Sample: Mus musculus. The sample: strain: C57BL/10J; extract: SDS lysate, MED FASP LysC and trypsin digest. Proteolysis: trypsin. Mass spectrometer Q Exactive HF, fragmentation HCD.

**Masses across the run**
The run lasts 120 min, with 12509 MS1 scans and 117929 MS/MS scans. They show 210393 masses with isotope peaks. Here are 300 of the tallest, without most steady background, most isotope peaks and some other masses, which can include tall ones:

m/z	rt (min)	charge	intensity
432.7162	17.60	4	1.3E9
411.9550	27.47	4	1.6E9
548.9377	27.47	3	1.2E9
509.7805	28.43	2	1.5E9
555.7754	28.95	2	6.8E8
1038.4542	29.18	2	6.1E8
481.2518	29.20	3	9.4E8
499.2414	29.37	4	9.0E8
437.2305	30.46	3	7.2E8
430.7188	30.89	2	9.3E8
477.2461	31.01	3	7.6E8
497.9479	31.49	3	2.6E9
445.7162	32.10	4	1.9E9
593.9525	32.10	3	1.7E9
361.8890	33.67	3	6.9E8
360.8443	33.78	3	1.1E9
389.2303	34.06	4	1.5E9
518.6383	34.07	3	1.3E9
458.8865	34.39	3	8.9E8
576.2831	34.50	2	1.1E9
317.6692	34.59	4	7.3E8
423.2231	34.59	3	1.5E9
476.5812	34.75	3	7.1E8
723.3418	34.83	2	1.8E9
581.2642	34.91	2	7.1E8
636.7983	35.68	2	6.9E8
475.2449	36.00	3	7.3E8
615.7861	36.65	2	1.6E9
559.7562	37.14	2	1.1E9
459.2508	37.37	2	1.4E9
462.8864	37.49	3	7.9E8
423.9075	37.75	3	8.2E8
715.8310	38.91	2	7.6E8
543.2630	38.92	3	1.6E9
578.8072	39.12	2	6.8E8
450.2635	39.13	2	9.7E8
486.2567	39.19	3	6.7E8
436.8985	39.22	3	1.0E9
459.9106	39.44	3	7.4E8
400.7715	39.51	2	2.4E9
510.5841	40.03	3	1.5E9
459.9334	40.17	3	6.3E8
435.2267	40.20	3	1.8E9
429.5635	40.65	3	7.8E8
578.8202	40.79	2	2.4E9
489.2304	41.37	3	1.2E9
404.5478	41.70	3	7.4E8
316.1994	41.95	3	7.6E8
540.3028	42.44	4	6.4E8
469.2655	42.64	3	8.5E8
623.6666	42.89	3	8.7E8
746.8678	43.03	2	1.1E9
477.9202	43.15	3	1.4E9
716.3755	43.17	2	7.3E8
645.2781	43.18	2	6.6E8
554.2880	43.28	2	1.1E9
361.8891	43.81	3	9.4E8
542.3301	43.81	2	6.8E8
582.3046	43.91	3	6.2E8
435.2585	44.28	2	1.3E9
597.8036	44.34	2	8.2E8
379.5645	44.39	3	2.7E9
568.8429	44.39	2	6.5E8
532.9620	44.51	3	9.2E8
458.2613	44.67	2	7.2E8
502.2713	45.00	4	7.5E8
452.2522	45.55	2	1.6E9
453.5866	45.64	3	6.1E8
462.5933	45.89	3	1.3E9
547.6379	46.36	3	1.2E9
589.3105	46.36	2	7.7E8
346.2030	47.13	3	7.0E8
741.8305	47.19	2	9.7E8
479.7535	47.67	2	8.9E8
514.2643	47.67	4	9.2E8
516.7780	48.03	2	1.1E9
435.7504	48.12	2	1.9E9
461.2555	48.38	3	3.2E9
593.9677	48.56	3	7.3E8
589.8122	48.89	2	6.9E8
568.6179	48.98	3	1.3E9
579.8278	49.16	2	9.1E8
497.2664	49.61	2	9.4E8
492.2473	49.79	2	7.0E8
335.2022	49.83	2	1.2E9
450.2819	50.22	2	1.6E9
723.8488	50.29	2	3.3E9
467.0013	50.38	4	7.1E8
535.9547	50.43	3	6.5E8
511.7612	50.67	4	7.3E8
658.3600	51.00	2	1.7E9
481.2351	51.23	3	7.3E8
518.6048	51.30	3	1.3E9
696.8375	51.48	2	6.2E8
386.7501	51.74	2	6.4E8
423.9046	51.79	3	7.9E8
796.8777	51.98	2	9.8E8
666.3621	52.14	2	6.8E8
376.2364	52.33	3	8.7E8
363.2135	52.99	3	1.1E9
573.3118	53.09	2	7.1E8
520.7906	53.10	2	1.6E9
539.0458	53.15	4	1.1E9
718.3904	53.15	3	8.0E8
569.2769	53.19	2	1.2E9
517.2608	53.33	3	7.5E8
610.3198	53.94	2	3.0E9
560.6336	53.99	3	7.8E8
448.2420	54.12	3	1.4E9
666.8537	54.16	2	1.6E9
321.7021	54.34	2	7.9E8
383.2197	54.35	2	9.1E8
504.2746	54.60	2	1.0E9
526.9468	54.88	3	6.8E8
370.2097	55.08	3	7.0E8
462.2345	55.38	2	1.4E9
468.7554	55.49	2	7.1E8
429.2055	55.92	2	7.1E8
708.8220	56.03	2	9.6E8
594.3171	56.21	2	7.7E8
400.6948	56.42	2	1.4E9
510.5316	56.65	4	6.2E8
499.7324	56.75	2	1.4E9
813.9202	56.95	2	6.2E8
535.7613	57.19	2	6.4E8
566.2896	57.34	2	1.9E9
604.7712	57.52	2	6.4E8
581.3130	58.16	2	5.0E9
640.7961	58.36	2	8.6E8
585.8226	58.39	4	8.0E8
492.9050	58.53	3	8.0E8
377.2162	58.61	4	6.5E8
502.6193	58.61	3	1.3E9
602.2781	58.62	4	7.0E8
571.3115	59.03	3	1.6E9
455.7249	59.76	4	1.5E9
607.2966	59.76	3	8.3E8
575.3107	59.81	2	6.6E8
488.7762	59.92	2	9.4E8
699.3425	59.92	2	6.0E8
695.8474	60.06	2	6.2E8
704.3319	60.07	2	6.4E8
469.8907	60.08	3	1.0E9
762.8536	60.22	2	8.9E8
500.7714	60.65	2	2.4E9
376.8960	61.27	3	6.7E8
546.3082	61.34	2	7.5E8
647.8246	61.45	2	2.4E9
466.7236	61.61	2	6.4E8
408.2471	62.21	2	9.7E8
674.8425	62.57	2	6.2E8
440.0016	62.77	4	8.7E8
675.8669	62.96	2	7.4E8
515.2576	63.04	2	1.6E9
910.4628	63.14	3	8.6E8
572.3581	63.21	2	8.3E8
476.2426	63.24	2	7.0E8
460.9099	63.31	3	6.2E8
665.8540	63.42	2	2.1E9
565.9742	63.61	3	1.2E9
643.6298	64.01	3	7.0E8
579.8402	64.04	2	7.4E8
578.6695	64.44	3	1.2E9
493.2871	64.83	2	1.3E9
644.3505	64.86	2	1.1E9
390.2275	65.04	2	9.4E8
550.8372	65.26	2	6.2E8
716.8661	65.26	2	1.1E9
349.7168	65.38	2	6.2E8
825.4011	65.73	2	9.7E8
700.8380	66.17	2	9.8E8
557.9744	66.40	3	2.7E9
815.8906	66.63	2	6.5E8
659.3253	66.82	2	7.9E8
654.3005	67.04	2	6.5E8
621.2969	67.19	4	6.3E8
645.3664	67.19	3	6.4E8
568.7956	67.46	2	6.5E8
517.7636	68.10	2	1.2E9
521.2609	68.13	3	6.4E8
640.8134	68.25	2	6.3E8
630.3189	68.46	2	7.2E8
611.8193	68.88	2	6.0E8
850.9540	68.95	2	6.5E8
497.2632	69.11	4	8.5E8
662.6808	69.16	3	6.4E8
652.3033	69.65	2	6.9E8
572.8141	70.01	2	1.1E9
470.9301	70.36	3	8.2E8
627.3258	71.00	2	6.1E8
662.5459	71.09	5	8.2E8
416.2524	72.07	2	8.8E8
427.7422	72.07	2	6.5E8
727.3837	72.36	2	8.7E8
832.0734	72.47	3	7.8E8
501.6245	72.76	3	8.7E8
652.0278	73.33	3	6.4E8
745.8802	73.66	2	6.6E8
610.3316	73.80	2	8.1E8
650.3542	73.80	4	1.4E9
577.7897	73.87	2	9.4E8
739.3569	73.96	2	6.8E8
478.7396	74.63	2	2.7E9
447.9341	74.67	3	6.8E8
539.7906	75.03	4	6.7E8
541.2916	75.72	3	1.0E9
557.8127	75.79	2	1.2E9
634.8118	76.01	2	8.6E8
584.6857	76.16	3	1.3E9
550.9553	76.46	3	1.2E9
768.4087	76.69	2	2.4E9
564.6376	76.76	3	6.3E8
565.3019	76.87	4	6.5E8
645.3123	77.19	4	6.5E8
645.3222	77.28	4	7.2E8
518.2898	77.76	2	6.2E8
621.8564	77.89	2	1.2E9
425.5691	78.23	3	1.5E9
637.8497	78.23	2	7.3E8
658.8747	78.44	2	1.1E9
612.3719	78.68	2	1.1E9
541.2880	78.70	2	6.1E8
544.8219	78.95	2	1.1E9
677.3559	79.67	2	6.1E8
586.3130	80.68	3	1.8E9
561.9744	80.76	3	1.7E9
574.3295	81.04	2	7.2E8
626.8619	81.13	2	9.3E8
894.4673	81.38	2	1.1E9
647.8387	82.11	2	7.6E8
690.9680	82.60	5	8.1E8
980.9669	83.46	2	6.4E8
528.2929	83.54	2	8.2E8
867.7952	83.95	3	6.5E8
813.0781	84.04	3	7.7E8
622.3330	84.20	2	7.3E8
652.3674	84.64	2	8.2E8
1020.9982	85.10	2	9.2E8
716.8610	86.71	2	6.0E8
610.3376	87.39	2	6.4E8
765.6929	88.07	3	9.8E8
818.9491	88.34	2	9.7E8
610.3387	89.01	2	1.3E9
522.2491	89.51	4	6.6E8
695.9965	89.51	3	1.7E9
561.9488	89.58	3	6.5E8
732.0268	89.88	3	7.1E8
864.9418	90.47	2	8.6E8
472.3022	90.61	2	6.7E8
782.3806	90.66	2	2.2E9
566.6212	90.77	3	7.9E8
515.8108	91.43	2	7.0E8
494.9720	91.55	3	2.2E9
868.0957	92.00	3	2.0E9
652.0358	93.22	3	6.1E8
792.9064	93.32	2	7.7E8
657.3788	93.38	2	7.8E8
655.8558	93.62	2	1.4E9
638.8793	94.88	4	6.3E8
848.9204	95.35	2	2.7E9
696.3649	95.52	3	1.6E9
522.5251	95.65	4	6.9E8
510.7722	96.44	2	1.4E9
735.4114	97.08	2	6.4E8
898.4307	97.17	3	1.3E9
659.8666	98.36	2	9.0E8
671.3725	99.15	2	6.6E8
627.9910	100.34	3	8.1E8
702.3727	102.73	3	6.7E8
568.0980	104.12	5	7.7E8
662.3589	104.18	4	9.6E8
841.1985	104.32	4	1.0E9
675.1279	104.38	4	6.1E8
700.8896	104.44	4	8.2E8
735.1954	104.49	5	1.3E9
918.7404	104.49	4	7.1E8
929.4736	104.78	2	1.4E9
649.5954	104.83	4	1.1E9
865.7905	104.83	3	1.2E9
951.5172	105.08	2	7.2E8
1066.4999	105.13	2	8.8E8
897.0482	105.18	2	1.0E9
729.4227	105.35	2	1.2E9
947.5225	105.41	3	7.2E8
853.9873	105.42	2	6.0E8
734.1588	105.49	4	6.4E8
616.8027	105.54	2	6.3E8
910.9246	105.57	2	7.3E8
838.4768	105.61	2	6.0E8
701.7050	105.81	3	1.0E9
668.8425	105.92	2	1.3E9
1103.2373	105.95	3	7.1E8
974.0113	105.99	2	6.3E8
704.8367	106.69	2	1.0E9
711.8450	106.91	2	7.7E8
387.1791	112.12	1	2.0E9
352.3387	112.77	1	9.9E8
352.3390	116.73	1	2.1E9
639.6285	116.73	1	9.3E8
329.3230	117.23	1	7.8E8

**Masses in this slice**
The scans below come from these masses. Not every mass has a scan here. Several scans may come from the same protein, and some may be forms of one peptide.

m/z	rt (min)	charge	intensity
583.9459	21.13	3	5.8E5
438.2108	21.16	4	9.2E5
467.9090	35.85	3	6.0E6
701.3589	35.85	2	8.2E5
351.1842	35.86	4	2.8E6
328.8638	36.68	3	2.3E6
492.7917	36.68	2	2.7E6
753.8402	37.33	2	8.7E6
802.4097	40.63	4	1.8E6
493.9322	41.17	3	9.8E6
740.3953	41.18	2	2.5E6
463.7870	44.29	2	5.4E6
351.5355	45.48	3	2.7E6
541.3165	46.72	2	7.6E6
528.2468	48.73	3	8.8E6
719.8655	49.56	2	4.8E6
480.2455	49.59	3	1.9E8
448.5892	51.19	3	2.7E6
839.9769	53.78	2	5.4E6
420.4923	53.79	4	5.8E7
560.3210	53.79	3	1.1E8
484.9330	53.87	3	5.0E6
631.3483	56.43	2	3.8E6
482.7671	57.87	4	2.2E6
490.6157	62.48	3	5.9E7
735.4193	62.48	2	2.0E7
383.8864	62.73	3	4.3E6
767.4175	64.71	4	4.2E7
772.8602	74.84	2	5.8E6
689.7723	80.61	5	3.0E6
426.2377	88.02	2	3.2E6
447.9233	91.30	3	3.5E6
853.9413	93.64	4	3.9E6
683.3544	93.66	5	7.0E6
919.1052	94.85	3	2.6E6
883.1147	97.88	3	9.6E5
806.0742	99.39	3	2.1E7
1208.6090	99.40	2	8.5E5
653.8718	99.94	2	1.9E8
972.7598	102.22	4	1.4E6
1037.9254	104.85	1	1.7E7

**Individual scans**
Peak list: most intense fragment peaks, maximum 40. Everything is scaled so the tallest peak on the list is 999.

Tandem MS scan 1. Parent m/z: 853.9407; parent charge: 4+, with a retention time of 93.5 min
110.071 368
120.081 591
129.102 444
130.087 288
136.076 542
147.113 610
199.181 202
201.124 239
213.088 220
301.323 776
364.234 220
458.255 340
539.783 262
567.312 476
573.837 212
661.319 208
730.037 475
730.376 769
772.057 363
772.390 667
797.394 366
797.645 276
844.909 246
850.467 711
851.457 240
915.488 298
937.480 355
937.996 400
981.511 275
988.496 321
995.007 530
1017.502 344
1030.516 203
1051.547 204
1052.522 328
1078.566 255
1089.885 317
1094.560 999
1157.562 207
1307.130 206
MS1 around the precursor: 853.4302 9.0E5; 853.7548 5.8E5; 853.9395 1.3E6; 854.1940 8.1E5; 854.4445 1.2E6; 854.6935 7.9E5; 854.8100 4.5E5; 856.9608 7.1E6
Putative peptide: ILHSHLVDYFPEFDGPQRDAQAAREFILK (90%)
Matched peaks: y1 +K = 147.113; y10 2+ = 573.837; y15 2+ = 850.467; y15 3+ = 567.312; y17 2+ +FD = 981.511; y19 2+ +PE = 1094.560; y19 3+ = 730.037; y22 2+ +DYF = 1307.130; y27 4+ = 797.394; b3 +ILH = 364.234; b8 = 915.488; b8 2+ = 458.255; b9 +Y = 1078.566; b9 2+ = 539.783; y1-H2O = 129.102; y1-NH3 = 130.087; a2 = 199.181; H immonium = 110.071; F immonium = 120.081; Y immonium = 136.076; y19 3+ M+1 = 730.376; y27 4+ M+1 = 797.645

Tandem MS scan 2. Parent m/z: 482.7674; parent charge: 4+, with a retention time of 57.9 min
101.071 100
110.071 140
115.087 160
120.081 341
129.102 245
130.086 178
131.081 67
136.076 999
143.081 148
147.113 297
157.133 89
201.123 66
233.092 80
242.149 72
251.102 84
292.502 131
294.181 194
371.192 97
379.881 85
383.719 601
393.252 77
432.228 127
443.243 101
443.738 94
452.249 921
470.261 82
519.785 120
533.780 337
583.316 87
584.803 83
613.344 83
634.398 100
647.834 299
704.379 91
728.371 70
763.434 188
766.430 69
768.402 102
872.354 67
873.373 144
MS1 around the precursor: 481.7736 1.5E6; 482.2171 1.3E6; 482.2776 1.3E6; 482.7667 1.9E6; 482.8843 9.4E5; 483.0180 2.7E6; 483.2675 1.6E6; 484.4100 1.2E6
Putative peptide: RPRLQDHYVELQVFK (99%)
Matched peaks: y1 +K = 147.113; y2 +F = 294.181; y3 +V = 393.252; y5 +LQ = 634.398; y6 +E = 763.434; b6 = 766.430; b6 2+ = 383.719; b7 2+ +H = 452.249; b8 2+ +Y = 533.780; b9 2+ +V = 583.316; b10 2+ +E = 647.834; b10 3+ = 432.228; b11 2+ +L = 704.379; b12 2+ +Q = 768.402; y1-H2O = 129.102; y1-NH3 = 130.086; b7-H2O 2+ = 443.243; b7-NH3 2+ = 443.738; internal LQ = 242.149; internal ELQ = 371.192; internal VELQ = 470.261; Q immonium = 101.071; H immonium = 110.071; F immonium = 120.081; Y immonium = 136.076

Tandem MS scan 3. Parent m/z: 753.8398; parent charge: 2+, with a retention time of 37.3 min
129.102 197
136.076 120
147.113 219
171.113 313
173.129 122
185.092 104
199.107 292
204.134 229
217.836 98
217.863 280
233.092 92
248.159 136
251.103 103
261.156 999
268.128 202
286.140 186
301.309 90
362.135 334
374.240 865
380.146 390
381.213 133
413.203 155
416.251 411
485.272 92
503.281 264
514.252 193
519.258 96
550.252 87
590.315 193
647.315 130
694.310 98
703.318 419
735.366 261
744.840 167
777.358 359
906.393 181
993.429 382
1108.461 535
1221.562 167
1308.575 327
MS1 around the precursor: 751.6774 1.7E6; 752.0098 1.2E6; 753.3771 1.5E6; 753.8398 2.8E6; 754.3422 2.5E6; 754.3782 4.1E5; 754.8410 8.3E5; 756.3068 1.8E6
Putative peptide: TPSLDSEGSNCPATK (99%)
Matched peaks: y1 +K = 147.113; y2 +T = 248.159; y4 +PA = 416.251; y5 +C = 519.258; y8 +GSN = 777.358; y9 +E = 906.393; y10 +S = 993.429; y11 +D = 1108.461; y13 +SL = 1308.575; y14 2+ +P = 703.318; b2 +TP = 199.107; b3 +S = 286.140; b5 +LD = 514.252; y1-H2O = 129.102; y14-H2O 2+ = 694.310; b3-H2O = 268.128; b4-H2O = 381.213; a2 = 171.113; precursor-H2O 2+ = 744.840; internal PS = 185.092; internal PSLD = 413.203

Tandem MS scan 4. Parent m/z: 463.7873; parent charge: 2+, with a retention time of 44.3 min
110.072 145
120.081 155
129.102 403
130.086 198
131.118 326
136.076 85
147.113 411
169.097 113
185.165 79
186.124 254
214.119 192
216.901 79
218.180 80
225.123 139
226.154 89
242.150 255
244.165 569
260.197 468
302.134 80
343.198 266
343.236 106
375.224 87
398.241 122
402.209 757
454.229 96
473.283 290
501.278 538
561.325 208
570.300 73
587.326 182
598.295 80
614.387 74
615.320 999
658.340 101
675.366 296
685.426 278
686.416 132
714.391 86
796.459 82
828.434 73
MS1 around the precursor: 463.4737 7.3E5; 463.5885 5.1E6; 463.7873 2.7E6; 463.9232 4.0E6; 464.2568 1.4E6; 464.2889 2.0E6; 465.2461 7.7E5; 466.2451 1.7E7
Putative peptide: LQATAVVPK (99%)
Matched peaks: y1 +K = 147.113; y2 +P = 244.165; y3 +V = 343.236; y6 +TAV = 614.387; y7 +A = 685.426; b2 +LQ = 242.150; y1-H2O = 129.102; y1-NH3 = 130.086; y2-H2O = 226.154; y8-NH3 = 796.459; y8-H2O 2+ = 398.241; b2-NH3 = 225.123; internal ATAV = 343.198
Probable co-eluting peptide: RSTGVNVNVSDLK, charge 3, m/z 463.59; its peaks: y2 = 260.197; y3 = 375.224; b4 = 402.209; b5 = 501.278; y5 = 561.325; b6 = 615.320; y6 = 675.366; b7 = 714.391; b8 = 828.434

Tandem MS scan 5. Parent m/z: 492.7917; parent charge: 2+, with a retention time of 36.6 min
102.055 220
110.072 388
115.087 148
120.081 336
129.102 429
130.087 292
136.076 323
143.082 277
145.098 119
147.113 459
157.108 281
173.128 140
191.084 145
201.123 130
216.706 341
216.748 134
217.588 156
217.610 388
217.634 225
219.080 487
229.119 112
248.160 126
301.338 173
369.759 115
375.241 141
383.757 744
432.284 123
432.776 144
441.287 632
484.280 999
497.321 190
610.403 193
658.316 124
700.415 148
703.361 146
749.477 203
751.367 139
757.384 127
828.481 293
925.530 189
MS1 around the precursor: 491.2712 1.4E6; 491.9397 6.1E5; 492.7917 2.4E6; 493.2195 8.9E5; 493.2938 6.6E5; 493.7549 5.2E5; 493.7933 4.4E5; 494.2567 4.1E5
Putative peptide: RQVLIRPC (99%)
Matched peaks: y2 +PC = 219.080; y6 = 700.415; y7 +Q = 828.481; b4 = 497.321; b5 +I = 610.403; b6 2+ +R = 383.757; b7 2+ +P = 432.284; b6-NH3 = 749.477; b6-NH3 2+ = 375.241; precursor-NH3 2+ = 484.280

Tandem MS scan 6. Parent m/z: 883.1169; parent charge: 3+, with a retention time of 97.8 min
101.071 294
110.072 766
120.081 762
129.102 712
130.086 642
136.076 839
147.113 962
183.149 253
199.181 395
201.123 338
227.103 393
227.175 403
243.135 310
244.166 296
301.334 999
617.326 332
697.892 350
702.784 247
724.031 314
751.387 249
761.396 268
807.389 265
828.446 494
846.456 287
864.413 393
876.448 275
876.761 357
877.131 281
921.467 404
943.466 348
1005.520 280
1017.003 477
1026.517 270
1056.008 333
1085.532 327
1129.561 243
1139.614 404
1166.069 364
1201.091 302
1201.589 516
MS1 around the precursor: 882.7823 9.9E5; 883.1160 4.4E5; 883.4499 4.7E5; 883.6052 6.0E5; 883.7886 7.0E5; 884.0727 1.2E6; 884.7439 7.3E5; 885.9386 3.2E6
Putative peptide: IIYSHFTCATDTENIRFVFAAVK isolated at M+1 (90%)
Matched peaks: y1 +K = 147.113; y12 2+ = 697.892; y17 2+ = 943.466; y18 2+ +F = 1017.003; y19 2+ +H = 1085.532; y21 3+ +YS = 807.389; b2 +II = 227.175; b6 = 761.396; b21 2+ = 1201.091; y1-H2O = 129.102; y1-NH3 = 130.086; y21-H2O 2+ = 1201.589; a2 = 199.181; H immonium = 110.072; F immonium = 120.081; Y immonium = 136.076

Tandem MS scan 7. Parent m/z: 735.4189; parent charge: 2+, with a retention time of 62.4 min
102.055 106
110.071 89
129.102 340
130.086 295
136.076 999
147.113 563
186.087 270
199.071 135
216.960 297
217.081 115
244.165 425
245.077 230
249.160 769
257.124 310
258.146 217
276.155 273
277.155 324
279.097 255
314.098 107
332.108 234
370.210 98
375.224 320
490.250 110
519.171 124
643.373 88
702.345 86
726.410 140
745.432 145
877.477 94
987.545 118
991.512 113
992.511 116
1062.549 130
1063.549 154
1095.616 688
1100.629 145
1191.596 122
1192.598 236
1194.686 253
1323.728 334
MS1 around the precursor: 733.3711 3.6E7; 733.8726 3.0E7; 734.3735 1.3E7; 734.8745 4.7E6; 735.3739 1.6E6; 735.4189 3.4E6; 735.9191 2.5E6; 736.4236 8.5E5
Putative peptide: ANALLIREVDVEK (99%)
Matched peaks: y1 +K = 147.113; y2 +E = 276.155; y3 +V = 375.224; y4 +D = 490.250; y8 = 987.545; y9 +L = 1100.629; b2 +AN = 186.087; b3 +A = 257.124; b4 +L = 370.210; b10 = 1095.616; b11 +V = 1194.686; b12 +E = 1323.728; y1-H2O = 129.102; y1-NH3 = 130.086; y2-H2O = 258.146; precursor-H2O 2+ = 726.410; E immonium = 102.055

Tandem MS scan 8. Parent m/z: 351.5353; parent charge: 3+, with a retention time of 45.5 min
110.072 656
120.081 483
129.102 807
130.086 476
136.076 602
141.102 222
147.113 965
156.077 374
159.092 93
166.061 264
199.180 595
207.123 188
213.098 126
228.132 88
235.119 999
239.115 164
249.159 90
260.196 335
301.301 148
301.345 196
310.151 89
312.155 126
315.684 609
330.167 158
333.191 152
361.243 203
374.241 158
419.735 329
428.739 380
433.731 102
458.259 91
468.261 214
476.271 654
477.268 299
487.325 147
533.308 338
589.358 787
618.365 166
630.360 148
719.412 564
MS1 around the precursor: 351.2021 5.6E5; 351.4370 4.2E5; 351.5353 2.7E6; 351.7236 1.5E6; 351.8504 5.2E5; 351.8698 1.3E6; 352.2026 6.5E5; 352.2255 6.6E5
Putative peptide: VPHTMLNLK (99%)
Matched peaks: y1 +K = 147.113; y2 +L = 260.196; y3 +N = 374.241; y4 +L = 487.325; y5 +M = 618.365; y6 +T = 719.412; y7 2+ +H = 428.739; y8 2+ +P = 477.268; y1-H2O = 129.102; y1-NH3 = 130.086; y7-H2O 2+ = 419.735; y8-H2O 2+ = 468.261; H immonium = 110.072

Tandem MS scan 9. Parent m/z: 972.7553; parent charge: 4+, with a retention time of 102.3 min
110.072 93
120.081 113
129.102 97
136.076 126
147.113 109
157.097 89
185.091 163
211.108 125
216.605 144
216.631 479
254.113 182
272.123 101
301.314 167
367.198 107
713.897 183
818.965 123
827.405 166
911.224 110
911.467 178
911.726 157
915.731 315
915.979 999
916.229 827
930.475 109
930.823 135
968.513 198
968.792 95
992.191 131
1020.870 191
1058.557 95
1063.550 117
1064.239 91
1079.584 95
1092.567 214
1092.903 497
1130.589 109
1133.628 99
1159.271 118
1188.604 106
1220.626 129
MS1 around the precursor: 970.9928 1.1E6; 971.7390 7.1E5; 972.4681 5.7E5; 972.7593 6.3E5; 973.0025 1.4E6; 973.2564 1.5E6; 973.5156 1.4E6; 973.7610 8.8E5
Putative peptide: [+42.0106]-SVPSSLSQSAINANSHGGPALSFPLPLHAAHNQLLNAK (90%)
Matched peaks: y1 +K = 147.113; y10 = 1079.584; y13 2+ +PLH = 713.897; y15 2+ +PL = 818.965; y22 2+ = 1133.628; y27 3+ = 930.475; y30 3+ +SAI = 1020.870; y31 3+ +Q = 1063.550; y32 3+ +S = 1092.567; y34 3+ +SL = 1159.271; y36 3+ +PS = 1220.626; y36 4+ = 915.731; y1-H2O = 129.102; b2-H2O = 211.108; precursor-NH3 4+ = 968.513; internal PSS-H2O = 254.113; internal PSS = 272.123; H immonium = 110.072; F immonium = 120.081; y36 4+ M+1 = 915.979; y36 4+ M+2 = 916.229; y32 3+ M+1 = 1092.903

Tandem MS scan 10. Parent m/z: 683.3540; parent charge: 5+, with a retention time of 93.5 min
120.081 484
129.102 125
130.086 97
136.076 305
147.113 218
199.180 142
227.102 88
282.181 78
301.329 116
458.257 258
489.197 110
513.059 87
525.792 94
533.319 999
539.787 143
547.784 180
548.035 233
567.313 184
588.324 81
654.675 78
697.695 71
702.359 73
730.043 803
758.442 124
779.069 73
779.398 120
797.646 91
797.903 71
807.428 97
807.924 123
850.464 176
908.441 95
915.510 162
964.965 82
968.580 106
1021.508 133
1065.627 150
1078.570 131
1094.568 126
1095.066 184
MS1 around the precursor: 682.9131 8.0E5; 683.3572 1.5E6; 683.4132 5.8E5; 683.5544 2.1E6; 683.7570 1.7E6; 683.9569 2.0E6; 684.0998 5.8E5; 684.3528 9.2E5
The same neutral mass as scan 1, in a different charge state and at about the same time. Shared peaks include that scan's b8 2+, b9, b9 2+, y1, y15 2+, y15 3+, y19 2+ and y19 3+.
Putative peptide: ILHSHLVDYFPEFDGPQRDAQAAREFILK (90%)
Matched peaks: y1 +K = 147.113; y15 2+ = 850.464; y15 3+ = 567.313; y17 3+ +FD = 654.675; y18 3+ +E = 697.695; y19 2+ +P = 1094.568; y19 3+ = 730.043; y20 3+ +F = 779.069; b5 = 588.324; b8 +LVD = 915.510; b8 2+ = 458.257; b9 +Y = 1078.570; b9 2+ = 539.787; y1-H2O = 129.102; y1-NH3 = 130.086; a2 = 199.180; internal PE = 227.102; internal PEFD = 489.197; F immonium = 120.081; Y immonium = 136.076; y20 3+ M+1 = 779.398; y19 2+ M+1 = 1095.066

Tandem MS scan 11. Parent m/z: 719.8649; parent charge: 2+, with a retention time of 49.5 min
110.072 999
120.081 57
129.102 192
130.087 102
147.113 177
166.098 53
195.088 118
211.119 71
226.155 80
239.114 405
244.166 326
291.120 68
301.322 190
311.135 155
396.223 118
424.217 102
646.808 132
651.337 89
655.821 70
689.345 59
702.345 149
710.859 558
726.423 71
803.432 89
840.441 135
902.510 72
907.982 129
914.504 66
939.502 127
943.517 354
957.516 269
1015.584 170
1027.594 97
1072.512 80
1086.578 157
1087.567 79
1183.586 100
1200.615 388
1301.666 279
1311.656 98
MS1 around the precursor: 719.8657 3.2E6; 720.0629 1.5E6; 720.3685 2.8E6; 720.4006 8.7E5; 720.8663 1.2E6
Putative peptide: HTNFVEFRNFK (99%)
Matched peaks: y1 +K = 147.113; y6 = 840.441; y7 +V = 939.502; y8 +F = 1086.578; y9 +N = 1200.615; y10 +T = 1301.666; y10 2+ = 651.337; b2 +HT = 239.114; b10 2+ = 646.808; y1-H2O = 129.102; y1-NH3 = 130.087; y9-NH3 = 1183.586; a2 = 211.119; precursor-H2O 2+ = 710.859; H immonium = 110.072; F immonium = 120.081

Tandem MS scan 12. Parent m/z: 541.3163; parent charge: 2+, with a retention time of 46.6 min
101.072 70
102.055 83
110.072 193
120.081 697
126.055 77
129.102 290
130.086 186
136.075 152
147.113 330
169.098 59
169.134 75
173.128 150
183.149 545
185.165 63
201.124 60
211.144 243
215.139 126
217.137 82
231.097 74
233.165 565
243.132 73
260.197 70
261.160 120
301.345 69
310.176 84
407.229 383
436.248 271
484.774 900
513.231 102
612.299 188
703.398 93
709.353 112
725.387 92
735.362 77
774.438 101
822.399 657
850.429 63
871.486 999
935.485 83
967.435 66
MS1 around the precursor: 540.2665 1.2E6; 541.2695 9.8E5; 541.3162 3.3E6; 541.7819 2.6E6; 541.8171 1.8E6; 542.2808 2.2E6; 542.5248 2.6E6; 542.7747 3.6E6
Putative peptide: LPPASEQVIK (99%)
Matched peaks: y1 +K = 147.113; y2 +I = 260.197; y6 = 703.398; y7 +A = 774.438; y8 +P = 871.486; y8 2+ = 436.248; y9 2+ +P = 484.774; b2 +LP = 211.144; y1-H2O = 129.102; y1-NH3 = 130.086; a2 = 183.149; internal PA = 169.098; internal PASEQ = 513.231; internal PASEQV = 612.299; Q immonium = 101.072; E immonium = 102.055

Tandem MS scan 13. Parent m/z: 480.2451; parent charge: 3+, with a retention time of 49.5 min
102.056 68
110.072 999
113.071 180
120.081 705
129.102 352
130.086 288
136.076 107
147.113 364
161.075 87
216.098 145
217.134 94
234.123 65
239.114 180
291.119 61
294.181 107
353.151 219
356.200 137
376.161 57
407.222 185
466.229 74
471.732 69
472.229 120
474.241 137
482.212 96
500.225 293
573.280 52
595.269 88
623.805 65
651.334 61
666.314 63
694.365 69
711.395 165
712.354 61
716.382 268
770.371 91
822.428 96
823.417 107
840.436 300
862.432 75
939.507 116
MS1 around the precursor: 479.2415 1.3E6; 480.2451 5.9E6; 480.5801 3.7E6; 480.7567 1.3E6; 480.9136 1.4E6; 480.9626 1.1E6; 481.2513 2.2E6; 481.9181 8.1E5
The same neutral mass as scan 11, in a different charge state and at about the same time. Recurring here: that scan's b2, y1, y6, y7 and y10 2+.
Putative peptide: HTNFVEFRNFK (99%)
Matched peaks: y1 +K = 147.113; y2 +F = 294.181; y5 +FRN = 711.395; y5 2+ = 356.200; y6 +E = 840.436; y7 +V = 939.507; y10 2+ +TNF = 651.334; b2 +HT = 239.114; b4 +NF = 500.225; b9 2+ = 573.280; y1-H2O = 129.102; y1-NH3 = 130.086; y5-NH3 = 694.365; y6-H2O = 822.428; y6-NH3 = 823.417; b4-H2O = 482.212; a4 = 472.229; precursor-H2O 3+ = 474.241; internal TN = 216.098; E immonium = 102.056; H immonium = 110.072; F immonium = 120.081

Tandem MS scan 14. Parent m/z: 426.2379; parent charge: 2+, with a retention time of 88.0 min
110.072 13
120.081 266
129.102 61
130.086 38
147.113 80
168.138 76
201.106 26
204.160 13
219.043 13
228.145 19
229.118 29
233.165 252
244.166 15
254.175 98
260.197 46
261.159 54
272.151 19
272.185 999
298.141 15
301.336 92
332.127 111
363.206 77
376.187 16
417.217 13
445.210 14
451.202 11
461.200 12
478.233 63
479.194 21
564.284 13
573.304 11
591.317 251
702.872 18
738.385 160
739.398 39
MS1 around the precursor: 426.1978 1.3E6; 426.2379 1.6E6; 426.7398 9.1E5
Putative peptide: LFLDCLK (99%)
Matched peaks: y1 +K = 147.113; y2 +L = 260.197; y3 +C = 363.206; y4 +D = 478.233; y5 +L = 591.317; y6 +F = 738.385; b2 +LF = 261.159; y1-H2O = 129.102; y1-NH3 = 130.086; y5-H2O = 573.304; a2 = 233.165; internal DC = 219.043; internal LD = 229.118; internal LDC = 332.127; internal FLD = 376.187; internal LDCL = 445.210; internal FLDC = 479.194; F immonium = 120.081

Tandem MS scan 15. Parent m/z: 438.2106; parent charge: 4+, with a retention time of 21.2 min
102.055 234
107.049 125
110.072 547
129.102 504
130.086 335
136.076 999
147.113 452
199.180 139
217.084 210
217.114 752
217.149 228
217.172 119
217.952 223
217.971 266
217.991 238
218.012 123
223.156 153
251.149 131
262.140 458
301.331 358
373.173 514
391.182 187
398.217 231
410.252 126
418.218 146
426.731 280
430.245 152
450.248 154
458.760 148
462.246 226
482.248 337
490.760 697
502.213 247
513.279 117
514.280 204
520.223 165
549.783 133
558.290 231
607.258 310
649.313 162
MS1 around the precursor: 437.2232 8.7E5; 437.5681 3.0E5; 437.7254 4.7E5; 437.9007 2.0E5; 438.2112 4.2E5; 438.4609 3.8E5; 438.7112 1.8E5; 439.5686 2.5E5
Putative peptide: QM[+15.9949]RIIHGAGYSEEDK (99%)
Matched peaks: y1 +K = 147.113; y2 +D = 262.140; y3 +E = 391.182; y4 +E = 520.223; y5 +S = 607.258; b6 2+ = 398.217; b7 2+ +G = 426.731; b8 2+ +A = 462.246; b9 2+ +G = 490.760; y1-H2O = 129.102; y1-NH3 = 130.086; y3-H2O = 373.173; y4-H2O = 502.213; b7-NH3 2+ = 418.218; b9-NH3 2+ = 482.248; internal IH-CO = 223.156; internal IH = 251.149; E immonium = 102.055; H immonium = 110.072; Y immonium = 136.076

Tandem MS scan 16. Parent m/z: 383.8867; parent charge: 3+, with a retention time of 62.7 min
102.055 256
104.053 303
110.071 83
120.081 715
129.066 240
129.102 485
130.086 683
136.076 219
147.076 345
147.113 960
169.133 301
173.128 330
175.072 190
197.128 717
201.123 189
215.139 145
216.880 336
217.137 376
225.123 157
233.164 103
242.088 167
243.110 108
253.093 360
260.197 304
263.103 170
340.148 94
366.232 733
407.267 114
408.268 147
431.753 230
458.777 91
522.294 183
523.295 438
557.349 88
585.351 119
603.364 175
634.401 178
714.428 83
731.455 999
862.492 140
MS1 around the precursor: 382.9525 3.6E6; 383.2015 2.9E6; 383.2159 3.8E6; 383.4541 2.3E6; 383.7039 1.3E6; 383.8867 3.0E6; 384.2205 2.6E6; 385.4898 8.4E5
Putative peptide: SSIMPFRALK (99%)
Matched peaks: y1 +K = 147.113; y2 +L = 260.197; y5 +FRA = 634.401; y6 +P = 731.455; y6 2+ = 366.232; y7 +M = 862.492; y7 2+ = 431.753; b2 +SS = 175.072; y1-H2O = 129.102; y1-NH3 = 130.086; y6-NH3 = 714.428; y9-NH3 2+ = 523.295; a2 = 147.076; internal SI-CO = 173.128; internal SI = 201.123; internal PFRAL = 585.351; M immonium = 104.053; F immonium = 120.081

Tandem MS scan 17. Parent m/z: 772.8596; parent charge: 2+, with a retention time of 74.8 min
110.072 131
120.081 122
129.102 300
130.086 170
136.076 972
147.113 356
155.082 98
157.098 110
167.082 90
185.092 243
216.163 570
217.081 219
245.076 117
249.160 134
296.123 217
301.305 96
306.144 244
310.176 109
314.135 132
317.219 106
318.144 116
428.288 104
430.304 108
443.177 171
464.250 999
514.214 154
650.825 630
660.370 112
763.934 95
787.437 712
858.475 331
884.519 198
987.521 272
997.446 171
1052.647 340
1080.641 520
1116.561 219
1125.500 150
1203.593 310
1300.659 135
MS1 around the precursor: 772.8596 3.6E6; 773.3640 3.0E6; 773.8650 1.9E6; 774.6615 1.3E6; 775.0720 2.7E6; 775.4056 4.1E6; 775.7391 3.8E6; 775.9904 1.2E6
Putative peptide: DEPSEEAPMELGLK (99%)
Matched peaks: y1 +K = 147.113; y3 +GL = 317.219; y4 +L = 430.304; y7 +PME = 787.437; y8 +A = 858.475; y9 +E = 987.521; y10 +E = 1116.561; y11 +S = 1203.593; y12 +P = 1300.659; y12 2+ = 650.825; b2 +DE = 245.076; y1-H2O = 129.102; y1-NH3 = 130.086; a2 = 217.081; a3 = 314.135; internal EPSE = 443.177; internal PSEEA = 514.214

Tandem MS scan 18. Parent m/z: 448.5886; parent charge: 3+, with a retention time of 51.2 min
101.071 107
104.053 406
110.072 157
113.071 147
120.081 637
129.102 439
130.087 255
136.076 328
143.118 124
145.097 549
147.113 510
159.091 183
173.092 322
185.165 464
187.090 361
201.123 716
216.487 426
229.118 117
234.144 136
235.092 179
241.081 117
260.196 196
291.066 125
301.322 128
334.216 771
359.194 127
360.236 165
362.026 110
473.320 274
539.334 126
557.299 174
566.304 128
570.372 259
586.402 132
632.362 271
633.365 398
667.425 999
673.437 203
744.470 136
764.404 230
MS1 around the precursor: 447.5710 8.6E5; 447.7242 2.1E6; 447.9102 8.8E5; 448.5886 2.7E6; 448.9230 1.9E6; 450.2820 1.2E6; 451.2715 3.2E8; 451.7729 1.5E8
Putative peptide: LVEEEASILGRK (99%)
Matched peaks: y1 +K = 147.113; y3 +GR = 360.236; y4 +L = 473.320; y5 +I = 586.402; y6 +S = 673.437; y7 +A = 744.470; y10 2+ +EEE = 566.304; y1-H2O = 129.102; y1-NH3 = 130.087; y10-H2O 2+ = 557.299; a2 = 185.165

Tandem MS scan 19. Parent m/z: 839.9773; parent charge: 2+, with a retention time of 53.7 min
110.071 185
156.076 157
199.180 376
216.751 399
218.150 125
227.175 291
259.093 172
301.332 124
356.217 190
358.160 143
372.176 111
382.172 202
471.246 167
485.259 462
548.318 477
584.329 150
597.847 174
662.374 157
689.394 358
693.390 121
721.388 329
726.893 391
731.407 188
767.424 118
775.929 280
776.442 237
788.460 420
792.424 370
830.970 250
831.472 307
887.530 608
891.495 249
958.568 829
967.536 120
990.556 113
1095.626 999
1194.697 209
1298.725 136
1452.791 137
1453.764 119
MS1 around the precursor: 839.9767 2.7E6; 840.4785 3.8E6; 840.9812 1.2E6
Putative peptide: LIEEVHAVVTVRDAK (99%)
Matched peaks: y2 +AK = 218.150; y6 = 689.394; y7 +V = 788.460; y8 +V = 887.530; y9 +A = 958.568; y10 +H = 1095.626; y10 2+ = 548.318; y11 +V = 1194.697; y11 2+ = 597.847; y12 2+ +E = 662.374; y13 +E = 1452.791; y13 2+ = 726.893; b2 +LI = 227.175; b3 +E = 356.217; b4 +E = 485.259; b5 +V = 584.329; b6 +H = 721.388; b7 +A = 792.424; b8 +V = 891.495; b9 +V = 990.556; b13 2+ = 731.407; a2 = 199.180; a6 = 693.390; precursor-H2O 2+ = 830.970; precursor-NH3 2+ = 831.472; internal EE = 259.093; internal EEV = 358.160; internal IEE = 372.176; internal IEEV = 471.246; H immonium = 110.071

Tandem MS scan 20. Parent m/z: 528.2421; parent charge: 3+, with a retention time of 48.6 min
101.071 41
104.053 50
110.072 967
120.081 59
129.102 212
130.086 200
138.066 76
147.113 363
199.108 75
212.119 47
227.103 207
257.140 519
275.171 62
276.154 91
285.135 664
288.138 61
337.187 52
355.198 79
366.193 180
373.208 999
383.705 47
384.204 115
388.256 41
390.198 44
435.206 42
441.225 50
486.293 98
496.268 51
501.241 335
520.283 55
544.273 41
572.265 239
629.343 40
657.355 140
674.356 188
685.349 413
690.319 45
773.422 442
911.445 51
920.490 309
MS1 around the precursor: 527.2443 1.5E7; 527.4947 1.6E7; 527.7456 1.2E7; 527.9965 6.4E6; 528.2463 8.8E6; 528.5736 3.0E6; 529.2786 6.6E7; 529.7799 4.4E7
Putative peptide: NNLHDPMAGGWGEGK (60%)
Matched peaks: y1 +K = 147.113; y4 +GEG = 390.198; y7 +GGW = 690.319; y1-H2O = 129.102; y1-NH3 = 130.086; M immonium = 104.053; H immonium = 110.072

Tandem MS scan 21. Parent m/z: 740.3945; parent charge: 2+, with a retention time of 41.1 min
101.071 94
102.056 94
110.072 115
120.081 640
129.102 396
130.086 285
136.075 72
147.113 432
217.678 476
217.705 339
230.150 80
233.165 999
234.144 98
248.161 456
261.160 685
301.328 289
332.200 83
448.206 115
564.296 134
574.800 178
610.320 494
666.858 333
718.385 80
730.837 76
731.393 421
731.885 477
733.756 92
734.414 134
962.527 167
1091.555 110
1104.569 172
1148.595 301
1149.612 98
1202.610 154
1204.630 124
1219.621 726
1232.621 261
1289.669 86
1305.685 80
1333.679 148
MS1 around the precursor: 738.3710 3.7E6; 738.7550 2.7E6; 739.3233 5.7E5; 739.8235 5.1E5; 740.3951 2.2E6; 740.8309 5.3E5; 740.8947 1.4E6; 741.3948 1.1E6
Putative peptide: FLAGEIRETSQTK (99%)
Matched peaks: y1 +K = 147.113; y2 +T = 248.161; y5 +TSQ = 564.296; y8 +IRE = 962.527; y9 +E = 1091.555; y10 +G = 1148.595; y10 2+ = 574.800; y11 +A = 1219.621; y11 2+ = 610.320; y12 2+ +L = 666.858; b2 +FL = 261.160; b3 +A = 332.200; b10 = 1104.569; b11 +Q = 1232.621; b12 +T = 1333.679; y1-H2O = 129.102; y1-NH3 = 130.086; y2-H2O = 230.150; y11-NH3 = 1202.610; a2 = 233.165; a11 = 1204.630; a12 = 1305.685; precursor-H2O 2+ = 731.393; precursor-NH3 2+ = 731.885; Q immonium = 101.071; E immonium = 102.056; F immonium = 120.081

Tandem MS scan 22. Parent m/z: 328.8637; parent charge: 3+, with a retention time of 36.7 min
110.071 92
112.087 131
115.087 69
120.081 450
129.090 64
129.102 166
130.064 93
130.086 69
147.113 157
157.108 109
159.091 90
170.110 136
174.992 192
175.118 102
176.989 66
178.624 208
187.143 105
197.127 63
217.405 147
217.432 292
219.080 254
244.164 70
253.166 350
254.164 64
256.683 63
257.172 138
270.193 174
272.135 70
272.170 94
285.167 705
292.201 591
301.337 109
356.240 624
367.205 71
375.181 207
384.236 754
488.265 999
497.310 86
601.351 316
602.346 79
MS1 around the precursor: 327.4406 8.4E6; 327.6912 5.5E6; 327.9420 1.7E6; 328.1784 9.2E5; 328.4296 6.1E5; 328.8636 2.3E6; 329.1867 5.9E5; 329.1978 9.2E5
Putative peptide: RQVLIRPC (99%)
Matched peaks: y2 +PC = 219.080; y3 +R = 375.181; y4 +I = 488.265; y5 +L = 601.351; b2 +RQ = 285.167; b3 +V = 384.236; b3-NH3 = 367.205; a2 = 257.172; a3 = 356.240; internal IR = 270.193; R-NH3 immonium = 112.087

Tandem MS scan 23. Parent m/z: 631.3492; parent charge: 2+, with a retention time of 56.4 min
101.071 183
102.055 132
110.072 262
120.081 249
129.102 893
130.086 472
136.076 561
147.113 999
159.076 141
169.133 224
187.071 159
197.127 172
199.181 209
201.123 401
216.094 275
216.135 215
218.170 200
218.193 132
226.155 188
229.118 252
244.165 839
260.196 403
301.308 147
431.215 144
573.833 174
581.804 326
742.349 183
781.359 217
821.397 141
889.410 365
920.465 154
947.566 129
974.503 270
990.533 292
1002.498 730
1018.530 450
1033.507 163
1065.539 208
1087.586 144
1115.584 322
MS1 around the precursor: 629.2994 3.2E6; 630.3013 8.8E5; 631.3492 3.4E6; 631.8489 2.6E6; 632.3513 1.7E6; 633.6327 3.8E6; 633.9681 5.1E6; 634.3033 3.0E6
Putative peptide: DAQAAREFILK (98%)
Matched peaks: y1 +K = 147.113; y2 +L = 260.196; y8 = 947.566; y10 2+ +AQ = 573.833; b2 +DA = 187.071; b7 = 742.349; b8 +F = 889.410; b9 +I = 1002.498; b10 +L = 1115.584; y1-H2O = 129.102; y1-NH3 = 130.086; a2 = 159.076; a9 = 974.503; a10 = 1087.586; Q immonium = 101.071; E immonium = 102.055; F immonium = 120.081

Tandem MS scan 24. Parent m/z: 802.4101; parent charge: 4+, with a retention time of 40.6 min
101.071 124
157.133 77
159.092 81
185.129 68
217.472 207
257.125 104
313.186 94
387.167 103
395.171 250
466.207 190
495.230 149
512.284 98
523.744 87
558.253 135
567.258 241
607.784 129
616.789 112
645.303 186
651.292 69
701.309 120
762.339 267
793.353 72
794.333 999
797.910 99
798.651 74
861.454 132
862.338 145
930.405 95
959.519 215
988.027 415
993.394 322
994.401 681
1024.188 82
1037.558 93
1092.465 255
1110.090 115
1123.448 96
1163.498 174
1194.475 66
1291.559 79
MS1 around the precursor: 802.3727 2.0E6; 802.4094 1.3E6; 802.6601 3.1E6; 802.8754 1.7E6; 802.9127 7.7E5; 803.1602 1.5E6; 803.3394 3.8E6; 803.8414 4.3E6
Putative peptide: none found

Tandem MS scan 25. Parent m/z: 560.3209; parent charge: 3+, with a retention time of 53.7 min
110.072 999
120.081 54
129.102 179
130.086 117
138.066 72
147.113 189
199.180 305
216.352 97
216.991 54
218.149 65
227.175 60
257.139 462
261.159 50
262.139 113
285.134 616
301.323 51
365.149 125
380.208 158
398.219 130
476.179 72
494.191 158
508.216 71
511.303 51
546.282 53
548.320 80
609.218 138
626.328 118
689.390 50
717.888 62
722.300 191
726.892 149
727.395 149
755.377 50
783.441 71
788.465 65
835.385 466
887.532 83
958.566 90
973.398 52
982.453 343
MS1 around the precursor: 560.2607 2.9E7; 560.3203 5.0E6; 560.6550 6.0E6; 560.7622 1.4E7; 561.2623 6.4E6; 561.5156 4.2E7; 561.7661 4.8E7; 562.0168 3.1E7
Same neutral mass as scan 19, in a different charge state and at about the same time. Shared peaks include that scan's b2, y2, y6, y7, y8, y9, y10 2+ and y13 2+.
Putative peptide: LIEEVHAVVTVRDAK (99%)
Matched peaks: y1 +K = 147.113; y2 +A = 218.149; y6 = 689.390; y7 +V = 788.465; y8 +V = 887.532; y9 +A = 958.566; y10 2+ +H = 548.320; y13 2+ +EEV = 726.892; y14 2+ +I = 783.441; b2 +LI = 227.175; y1-H2O = 129.102; y1-NH3 = 130.086; y13-H2O 2+ = 717.888; a2 = 199.180; H immonium = 110.072; y13 2+ M+1 = 727.395
Probable co-eluting peptide: HFILDECDK, charge 2, m/z 560.26; its peaks: y2 = 262.139; b2 = 285.134; y3 = 365.149; b3 = 398.219; y4 = 494.191; b4 = 511.303; y5 = 609.218; b5 = 626.328; y6 = 722.300; y7 = 835.385; y8 = 982.453

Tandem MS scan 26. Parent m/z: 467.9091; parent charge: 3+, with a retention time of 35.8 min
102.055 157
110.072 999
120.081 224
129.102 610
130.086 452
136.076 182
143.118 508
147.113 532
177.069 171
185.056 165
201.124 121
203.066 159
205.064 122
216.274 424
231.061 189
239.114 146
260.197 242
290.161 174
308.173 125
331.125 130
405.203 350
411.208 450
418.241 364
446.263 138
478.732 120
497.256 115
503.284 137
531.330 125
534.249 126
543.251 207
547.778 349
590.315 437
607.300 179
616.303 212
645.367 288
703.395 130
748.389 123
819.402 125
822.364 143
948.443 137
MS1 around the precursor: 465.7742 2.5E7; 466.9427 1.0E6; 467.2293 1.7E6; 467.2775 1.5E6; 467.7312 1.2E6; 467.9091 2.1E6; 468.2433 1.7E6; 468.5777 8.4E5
Putative peptide: GLHTFERDLGEK (90%)
Matched peaks: y1 +K = 147.113; y4 +LGE = 446.263; y8 2+ = 497.256; y9 2+ +T = 547.778; y10 2+ +H = 616.303; y10 3+ = 411.208; b3 +GLH = 308.173; b8 2+ = 478.732; y1-H2O = 129.102; y1-NH3 = 130.086; y10-H2O 2+ = 607.300; b3-H2O = 290.161; a2 = 143.118; internal HT = 239.114; E immonium = 102.055; H immonium = 110.072; F immonium = 120.081

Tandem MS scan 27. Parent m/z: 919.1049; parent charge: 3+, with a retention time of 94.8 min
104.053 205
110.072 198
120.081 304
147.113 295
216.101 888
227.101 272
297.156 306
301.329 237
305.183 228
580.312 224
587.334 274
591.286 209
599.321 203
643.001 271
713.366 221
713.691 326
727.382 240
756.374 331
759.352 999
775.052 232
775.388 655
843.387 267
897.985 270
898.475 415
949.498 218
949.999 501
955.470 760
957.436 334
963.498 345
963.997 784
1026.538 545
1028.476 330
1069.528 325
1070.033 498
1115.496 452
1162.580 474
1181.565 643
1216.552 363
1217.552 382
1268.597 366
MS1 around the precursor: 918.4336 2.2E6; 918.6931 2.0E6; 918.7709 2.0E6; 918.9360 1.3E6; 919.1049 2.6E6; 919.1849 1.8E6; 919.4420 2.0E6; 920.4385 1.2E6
Putative peptide: DPEEATLSFPAQSLSPEPVPQEEEK isolated at M+1 (90%)
Matched peaks: y1 +K = 147.113; y6 = 759.352; y8 +PV = 955.470; y10 +PE = 1181.565; y10 2+ = 591.286; y11 +S = 1268.597; internal PAQ = 297.156; F immonium = 120.081

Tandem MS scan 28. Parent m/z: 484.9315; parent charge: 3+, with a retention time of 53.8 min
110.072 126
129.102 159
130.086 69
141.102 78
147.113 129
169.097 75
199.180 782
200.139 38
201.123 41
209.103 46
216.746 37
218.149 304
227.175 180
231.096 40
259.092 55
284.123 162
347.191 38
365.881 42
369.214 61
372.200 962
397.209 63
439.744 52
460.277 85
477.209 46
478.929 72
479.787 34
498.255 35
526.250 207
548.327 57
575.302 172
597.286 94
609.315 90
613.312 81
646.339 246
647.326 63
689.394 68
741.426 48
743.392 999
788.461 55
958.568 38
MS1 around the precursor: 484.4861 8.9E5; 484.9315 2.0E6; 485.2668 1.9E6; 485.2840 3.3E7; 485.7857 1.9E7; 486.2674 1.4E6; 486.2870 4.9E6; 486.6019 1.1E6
Compared with scan 19, this peptide measures about 226.17 Da lighter. The peaks in common include scan 19's y2, y6, y7 and y9. Shifted by that mass: scan 19's b4 to 259.092 (b2 here).
Putative peptide: EEVHAVVTVRDAK (99%)
Matched peaks: y1 +K = 147.113; y2 +A = 218.149; y6 = 689.394; y7 +V = 788.461; y9 +AV = 958.568; y9 2+ = 479.787; y10 3+ +H = 365.881; b2 +EE = 259.092; y1-H2O = 129.102; y1-NH3 = 130.086; y2-H2O = 200.139; y2-NH3 = 201.123; b4-H2O = 477.209; b11-H2O 2+ = 609.315; a2 = 231.096; precursor-H2O 3+ = 478.929; H immonium = 110.072

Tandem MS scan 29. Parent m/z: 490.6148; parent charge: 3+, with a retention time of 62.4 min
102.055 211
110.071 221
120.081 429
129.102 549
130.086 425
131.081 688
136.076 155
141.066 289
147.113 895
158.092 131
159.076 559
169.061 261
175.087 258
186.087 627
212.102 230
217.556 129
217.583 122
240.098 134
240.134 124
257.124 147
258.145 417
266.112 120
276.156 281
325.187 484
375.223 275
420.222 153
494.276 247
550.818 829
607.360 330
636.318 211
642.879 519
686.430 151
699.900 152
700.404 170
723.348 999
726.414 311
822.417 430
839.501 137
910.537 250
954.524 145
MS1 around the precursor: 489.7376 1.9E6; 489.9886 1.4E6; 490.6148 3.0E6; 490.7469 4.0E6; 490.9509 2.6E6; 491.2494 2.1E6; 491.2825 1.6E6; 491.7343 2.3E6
The same neutral mass as scan 7, in a different charge state and at about the same time. Shared peaks include that scan's b2, b3, y1, y2 and y3.
Putative peptide: ANALLIREVDVEK (99%)
Matched peaks: y1 +K = 147.113; y2 +E = 276.156; y3 +V = 375.223; y8 2+ = 494.276; y9 2+ +L = 550.818; y10 2+ +L = 607.360; y11 2+ +A = 642.879; y12 2+ +N = 699.900; b2 +AN = 186.087; b3 +A = 257.124; y1-H2O = 129.102; y1-NH3 = 130.086; y2-H2O = 258.145; b2-NH3 = 169.061; b3-NH3 = 240.098; a2 = 158.092; E immonium = 102.055; y12 2+ M+1 = 700.404

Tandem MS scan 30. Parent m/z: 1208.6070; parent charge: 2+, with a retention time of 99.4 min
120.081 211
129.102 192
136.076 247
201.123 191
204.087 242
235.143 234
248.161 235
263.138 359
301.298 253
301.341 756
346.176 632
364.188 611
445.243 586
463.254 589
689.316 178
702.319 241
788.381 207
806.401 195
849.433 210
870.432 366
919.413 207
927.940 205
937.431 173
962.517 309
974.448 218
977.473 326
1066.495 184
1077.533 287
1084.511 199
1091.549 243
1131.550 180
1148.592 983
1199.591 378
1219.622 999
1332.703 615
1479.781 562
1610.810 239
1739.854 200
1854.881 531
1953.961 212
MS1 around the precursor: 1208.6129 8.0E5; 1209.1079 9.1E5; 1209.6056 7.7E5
Against scan 21, this peptide measures about 936.42 Da heavier. The peaks in common include scan 21's y2, y8, y9, y10 and y11.
Putative peptide: VYTVVDEMFLAGEIRETSQTK (99%)
Matched peaks: y2 +TK = 248.161; y7 = 849.433; y8 +I = 962.517; y9 +E = 1091.549; y10 +G = 1148.592; y11 +A = 1219.622; y12 +L = 1332.703; y13 +F = 1479.781; y14 +M = 1610.810; y15 +E = 1739.854; y15 2+ = 870.432; y16 +D = 1854.881; y16 2+ = 927.940; y19 2+ +TVV = 1077.533; b2 +VY = 263.138; b3 +T = 364.188; b4 +V = 463.254; b7 +VDE = 806.401; b8 +M = 937.431; b9 +F = 1084.511; b17 = 1953.961; b17 2+ = 977.473; y1-H2O = 129.102; y10-NH3 = 1131.550; b3-H2O = 346.176; b4-H2O = 445.243; b7-H2O = 788.381; b8-H2O = 919.413; b9-H2O = 1066.495; a2 = 235.143; precursor-H2O 2+ = 1199.591; internal TV = 201.123; F immonium = 120.081; Y immonium = 136.076

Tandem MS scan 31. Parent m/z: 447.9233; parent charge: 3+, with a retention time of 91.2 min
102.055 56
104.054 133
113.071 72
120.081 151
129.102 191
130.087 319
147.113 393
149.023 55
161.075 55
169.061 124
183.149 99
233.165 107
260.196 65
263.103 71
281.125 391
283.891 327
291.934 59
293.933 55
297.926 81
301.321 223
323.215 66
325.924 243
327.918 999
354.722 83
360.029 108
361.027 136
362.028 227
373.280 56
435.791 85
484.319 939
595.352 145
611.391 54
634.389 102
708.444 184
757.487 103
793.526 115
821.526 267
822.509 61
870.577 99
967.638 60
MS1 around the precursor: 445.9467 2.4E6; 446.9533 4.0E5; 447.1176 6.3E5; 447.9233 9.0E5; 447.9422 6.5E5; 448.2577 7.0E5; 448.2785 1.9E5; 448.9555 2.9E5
Putative peptide: EGGMPLLRDLIK (99%)
Matched peaks: y1 +K = 147.113; y2 +I = 260.196; y3 +L = 373.280; y6 +LRD = 757.487; y7 +L = 870.577; y7 2+ = 435.791; y8 +P = 967.638; y8 2+ = 484.319; y1-H2O = 129.102; y1-NH3 = 130.087; b2-H2O = 169.061; a1 = 102.055; internal PLLRD = 595.352; internal PLLRDL = 708.444; M immonium = 104.054

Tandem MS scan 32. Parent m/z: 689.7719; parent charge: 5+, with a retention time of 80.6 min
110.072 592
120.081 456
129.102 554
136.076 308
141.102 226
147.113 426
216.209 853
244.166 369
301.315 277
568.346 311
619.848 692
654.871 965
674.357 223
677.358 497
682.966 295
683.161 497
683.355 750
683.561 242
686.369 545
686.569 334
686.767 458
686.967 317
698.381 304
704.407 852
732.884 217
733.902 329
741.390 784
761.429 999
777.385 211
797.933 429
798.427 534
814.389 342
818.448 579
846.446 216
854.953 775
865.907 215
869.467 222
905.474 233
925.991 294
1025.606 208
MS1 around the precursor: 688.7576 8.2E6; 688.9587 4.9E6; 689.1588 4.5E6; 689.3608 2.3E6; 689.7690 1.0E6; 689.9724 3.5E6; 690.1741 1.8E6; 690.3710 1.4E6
Putative peptide: none found

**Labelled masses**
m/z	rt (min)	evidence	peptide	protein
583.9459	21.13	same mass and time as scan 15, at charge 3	QM[+15.9949]RIIHGAGYSEEDK	Gna11
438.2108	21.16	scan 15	QM[+15.9949]RIIHGAGYSEEDK	Gna11
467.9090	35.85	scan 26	GLHTFERDLGEK	Agrn
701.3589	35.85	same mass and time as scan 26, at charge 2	GLHTFERDLGEK	Agrn
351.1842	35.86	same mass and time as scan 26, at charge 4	GLHTFERDLGEK	Agrn
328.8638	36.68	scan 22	RQVLIRPC	Rps15a
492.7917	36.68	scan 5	RQVLIRPC	Rps15a
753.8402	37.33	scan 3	TPSLDSEGSNCPATK	Agrn
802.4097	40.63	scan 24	no label	-
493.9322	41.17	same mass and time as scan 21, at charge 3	FLAGEIRETSQTK	Ap2s1
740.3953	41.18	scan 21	FLAGEIRETSQTK	Ap2s1
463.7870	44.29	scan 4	LQATAVVPK	Apbb1
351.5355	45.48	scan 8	VPHTMLNLK	Agrn
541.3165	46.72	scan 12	LPPASEQVIK	Mtss2
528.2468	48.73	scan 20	NNLHDPMAGGWGEGK (uncertain)	Apbb1, if the peptide is right
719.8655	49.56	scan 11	HTNFVEFRNFK	Ap2s1
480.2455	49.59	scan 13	HTNFVEFRNFK	Ap2s1
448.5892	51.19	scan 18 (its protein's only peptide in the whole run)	LVEEEASILGRK	Mtcl1 (rests on one peptide)
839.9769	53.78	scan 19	LIEEVHAVVTVRDAK	Ap2s1
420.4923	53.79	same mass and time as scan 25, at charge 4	LIEEVHAVVTVRDAK	Ap2s1
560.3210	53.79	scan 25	LIEEVHAVVTVRDAK	Ap2s1
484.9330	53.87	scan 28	EEVHAVVTVRDAK	Ap2s1
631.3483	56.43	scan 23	DAQAAREFILK	Gna11 (or a close relative)
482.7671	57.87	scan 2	RPRLQDHYVELQVFK	Mcam
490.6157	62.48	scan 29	ANALLIREVDVEK	Gna11
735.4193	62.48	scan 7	ANALLIREVDVEK	Gna11
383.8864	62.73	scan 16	SSIMPFRALK	Zer1
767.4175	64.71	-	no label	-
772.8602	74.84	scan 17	DEPSEEAPMELGLK	Apbb1
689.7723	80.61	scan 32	no label	-
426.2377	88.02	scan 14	LFLDCLK	Zer1
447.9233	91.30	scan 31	EGGMPLLRDLIK	Zer1
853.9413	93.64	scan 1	ILHSHLVDYFPEFDGPQRDAQAAREFILK	Gna11
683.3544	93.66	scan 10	ILHSHLVDYFPEFDGPQRDAQAAREFILK	Gna11
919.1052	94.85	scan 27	DPEEATLSFPAQSLSPEPVPQEEEK isolated at M+1	Apbb1
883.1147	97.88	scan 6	IIYSHFTCATDTENIRFVFAAVK isolated at M+1	Gna11 (or a close relative)
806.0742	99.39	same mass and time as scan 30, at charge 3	VYTVVDEMFLAGEIRETSQTK	Ap2s1
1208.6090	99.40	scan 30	VYTVVDEMFLAGEIRETSQTK	Ap2s1
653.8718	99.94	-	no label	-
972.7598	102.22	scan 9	[+42.0106]-SVPSSLSQSAINANSHGGPALSFPLPLHAAHNQLLNAK	Apbb1
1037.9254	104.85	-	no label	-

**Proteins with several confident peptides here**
- Scans 1, 6, 7, 10, 15, 23 and 29: 5 peptides of Guanine nucleotide-binding protein subunit alpha-11 (Gna11, P21278). These scans cover residues 58-72, 108-120, 283-311 and 323-345 of its 359 residues. 2 of the peptides could also come from a close relative.
- Scans 3, 8 and 26: 3 peptides of Agrin (Agrn, A2ASQ1). These scans cover residues 1002-1016, 1532-1543 and 1638-1646 of its 1950 residues.
- Scans 4, 9, 17 and 27: 4 peptides of Amyloid beta precursor protein binding family B member 1 (Apbb1, Q9QXJ1). These scans cover residues 2-48 and 319-357 of its 710 residues. Scan 20 may belong here too.
- Scans 11, 13, 19, 21, 25, 28 and 30: 5 peptides of AP-2 complex subunit sigma (Ap2s1, P62743). These scans cover residues 31-56 and 110-130 of its 142 residues.
- Scans 14, 16 and 31: 3 peptides of Protein zer-1 homolog (Zer1, Q80ZJ6). These scans cover residues 327-336, 586-592 and 737-748 of its 779 residues.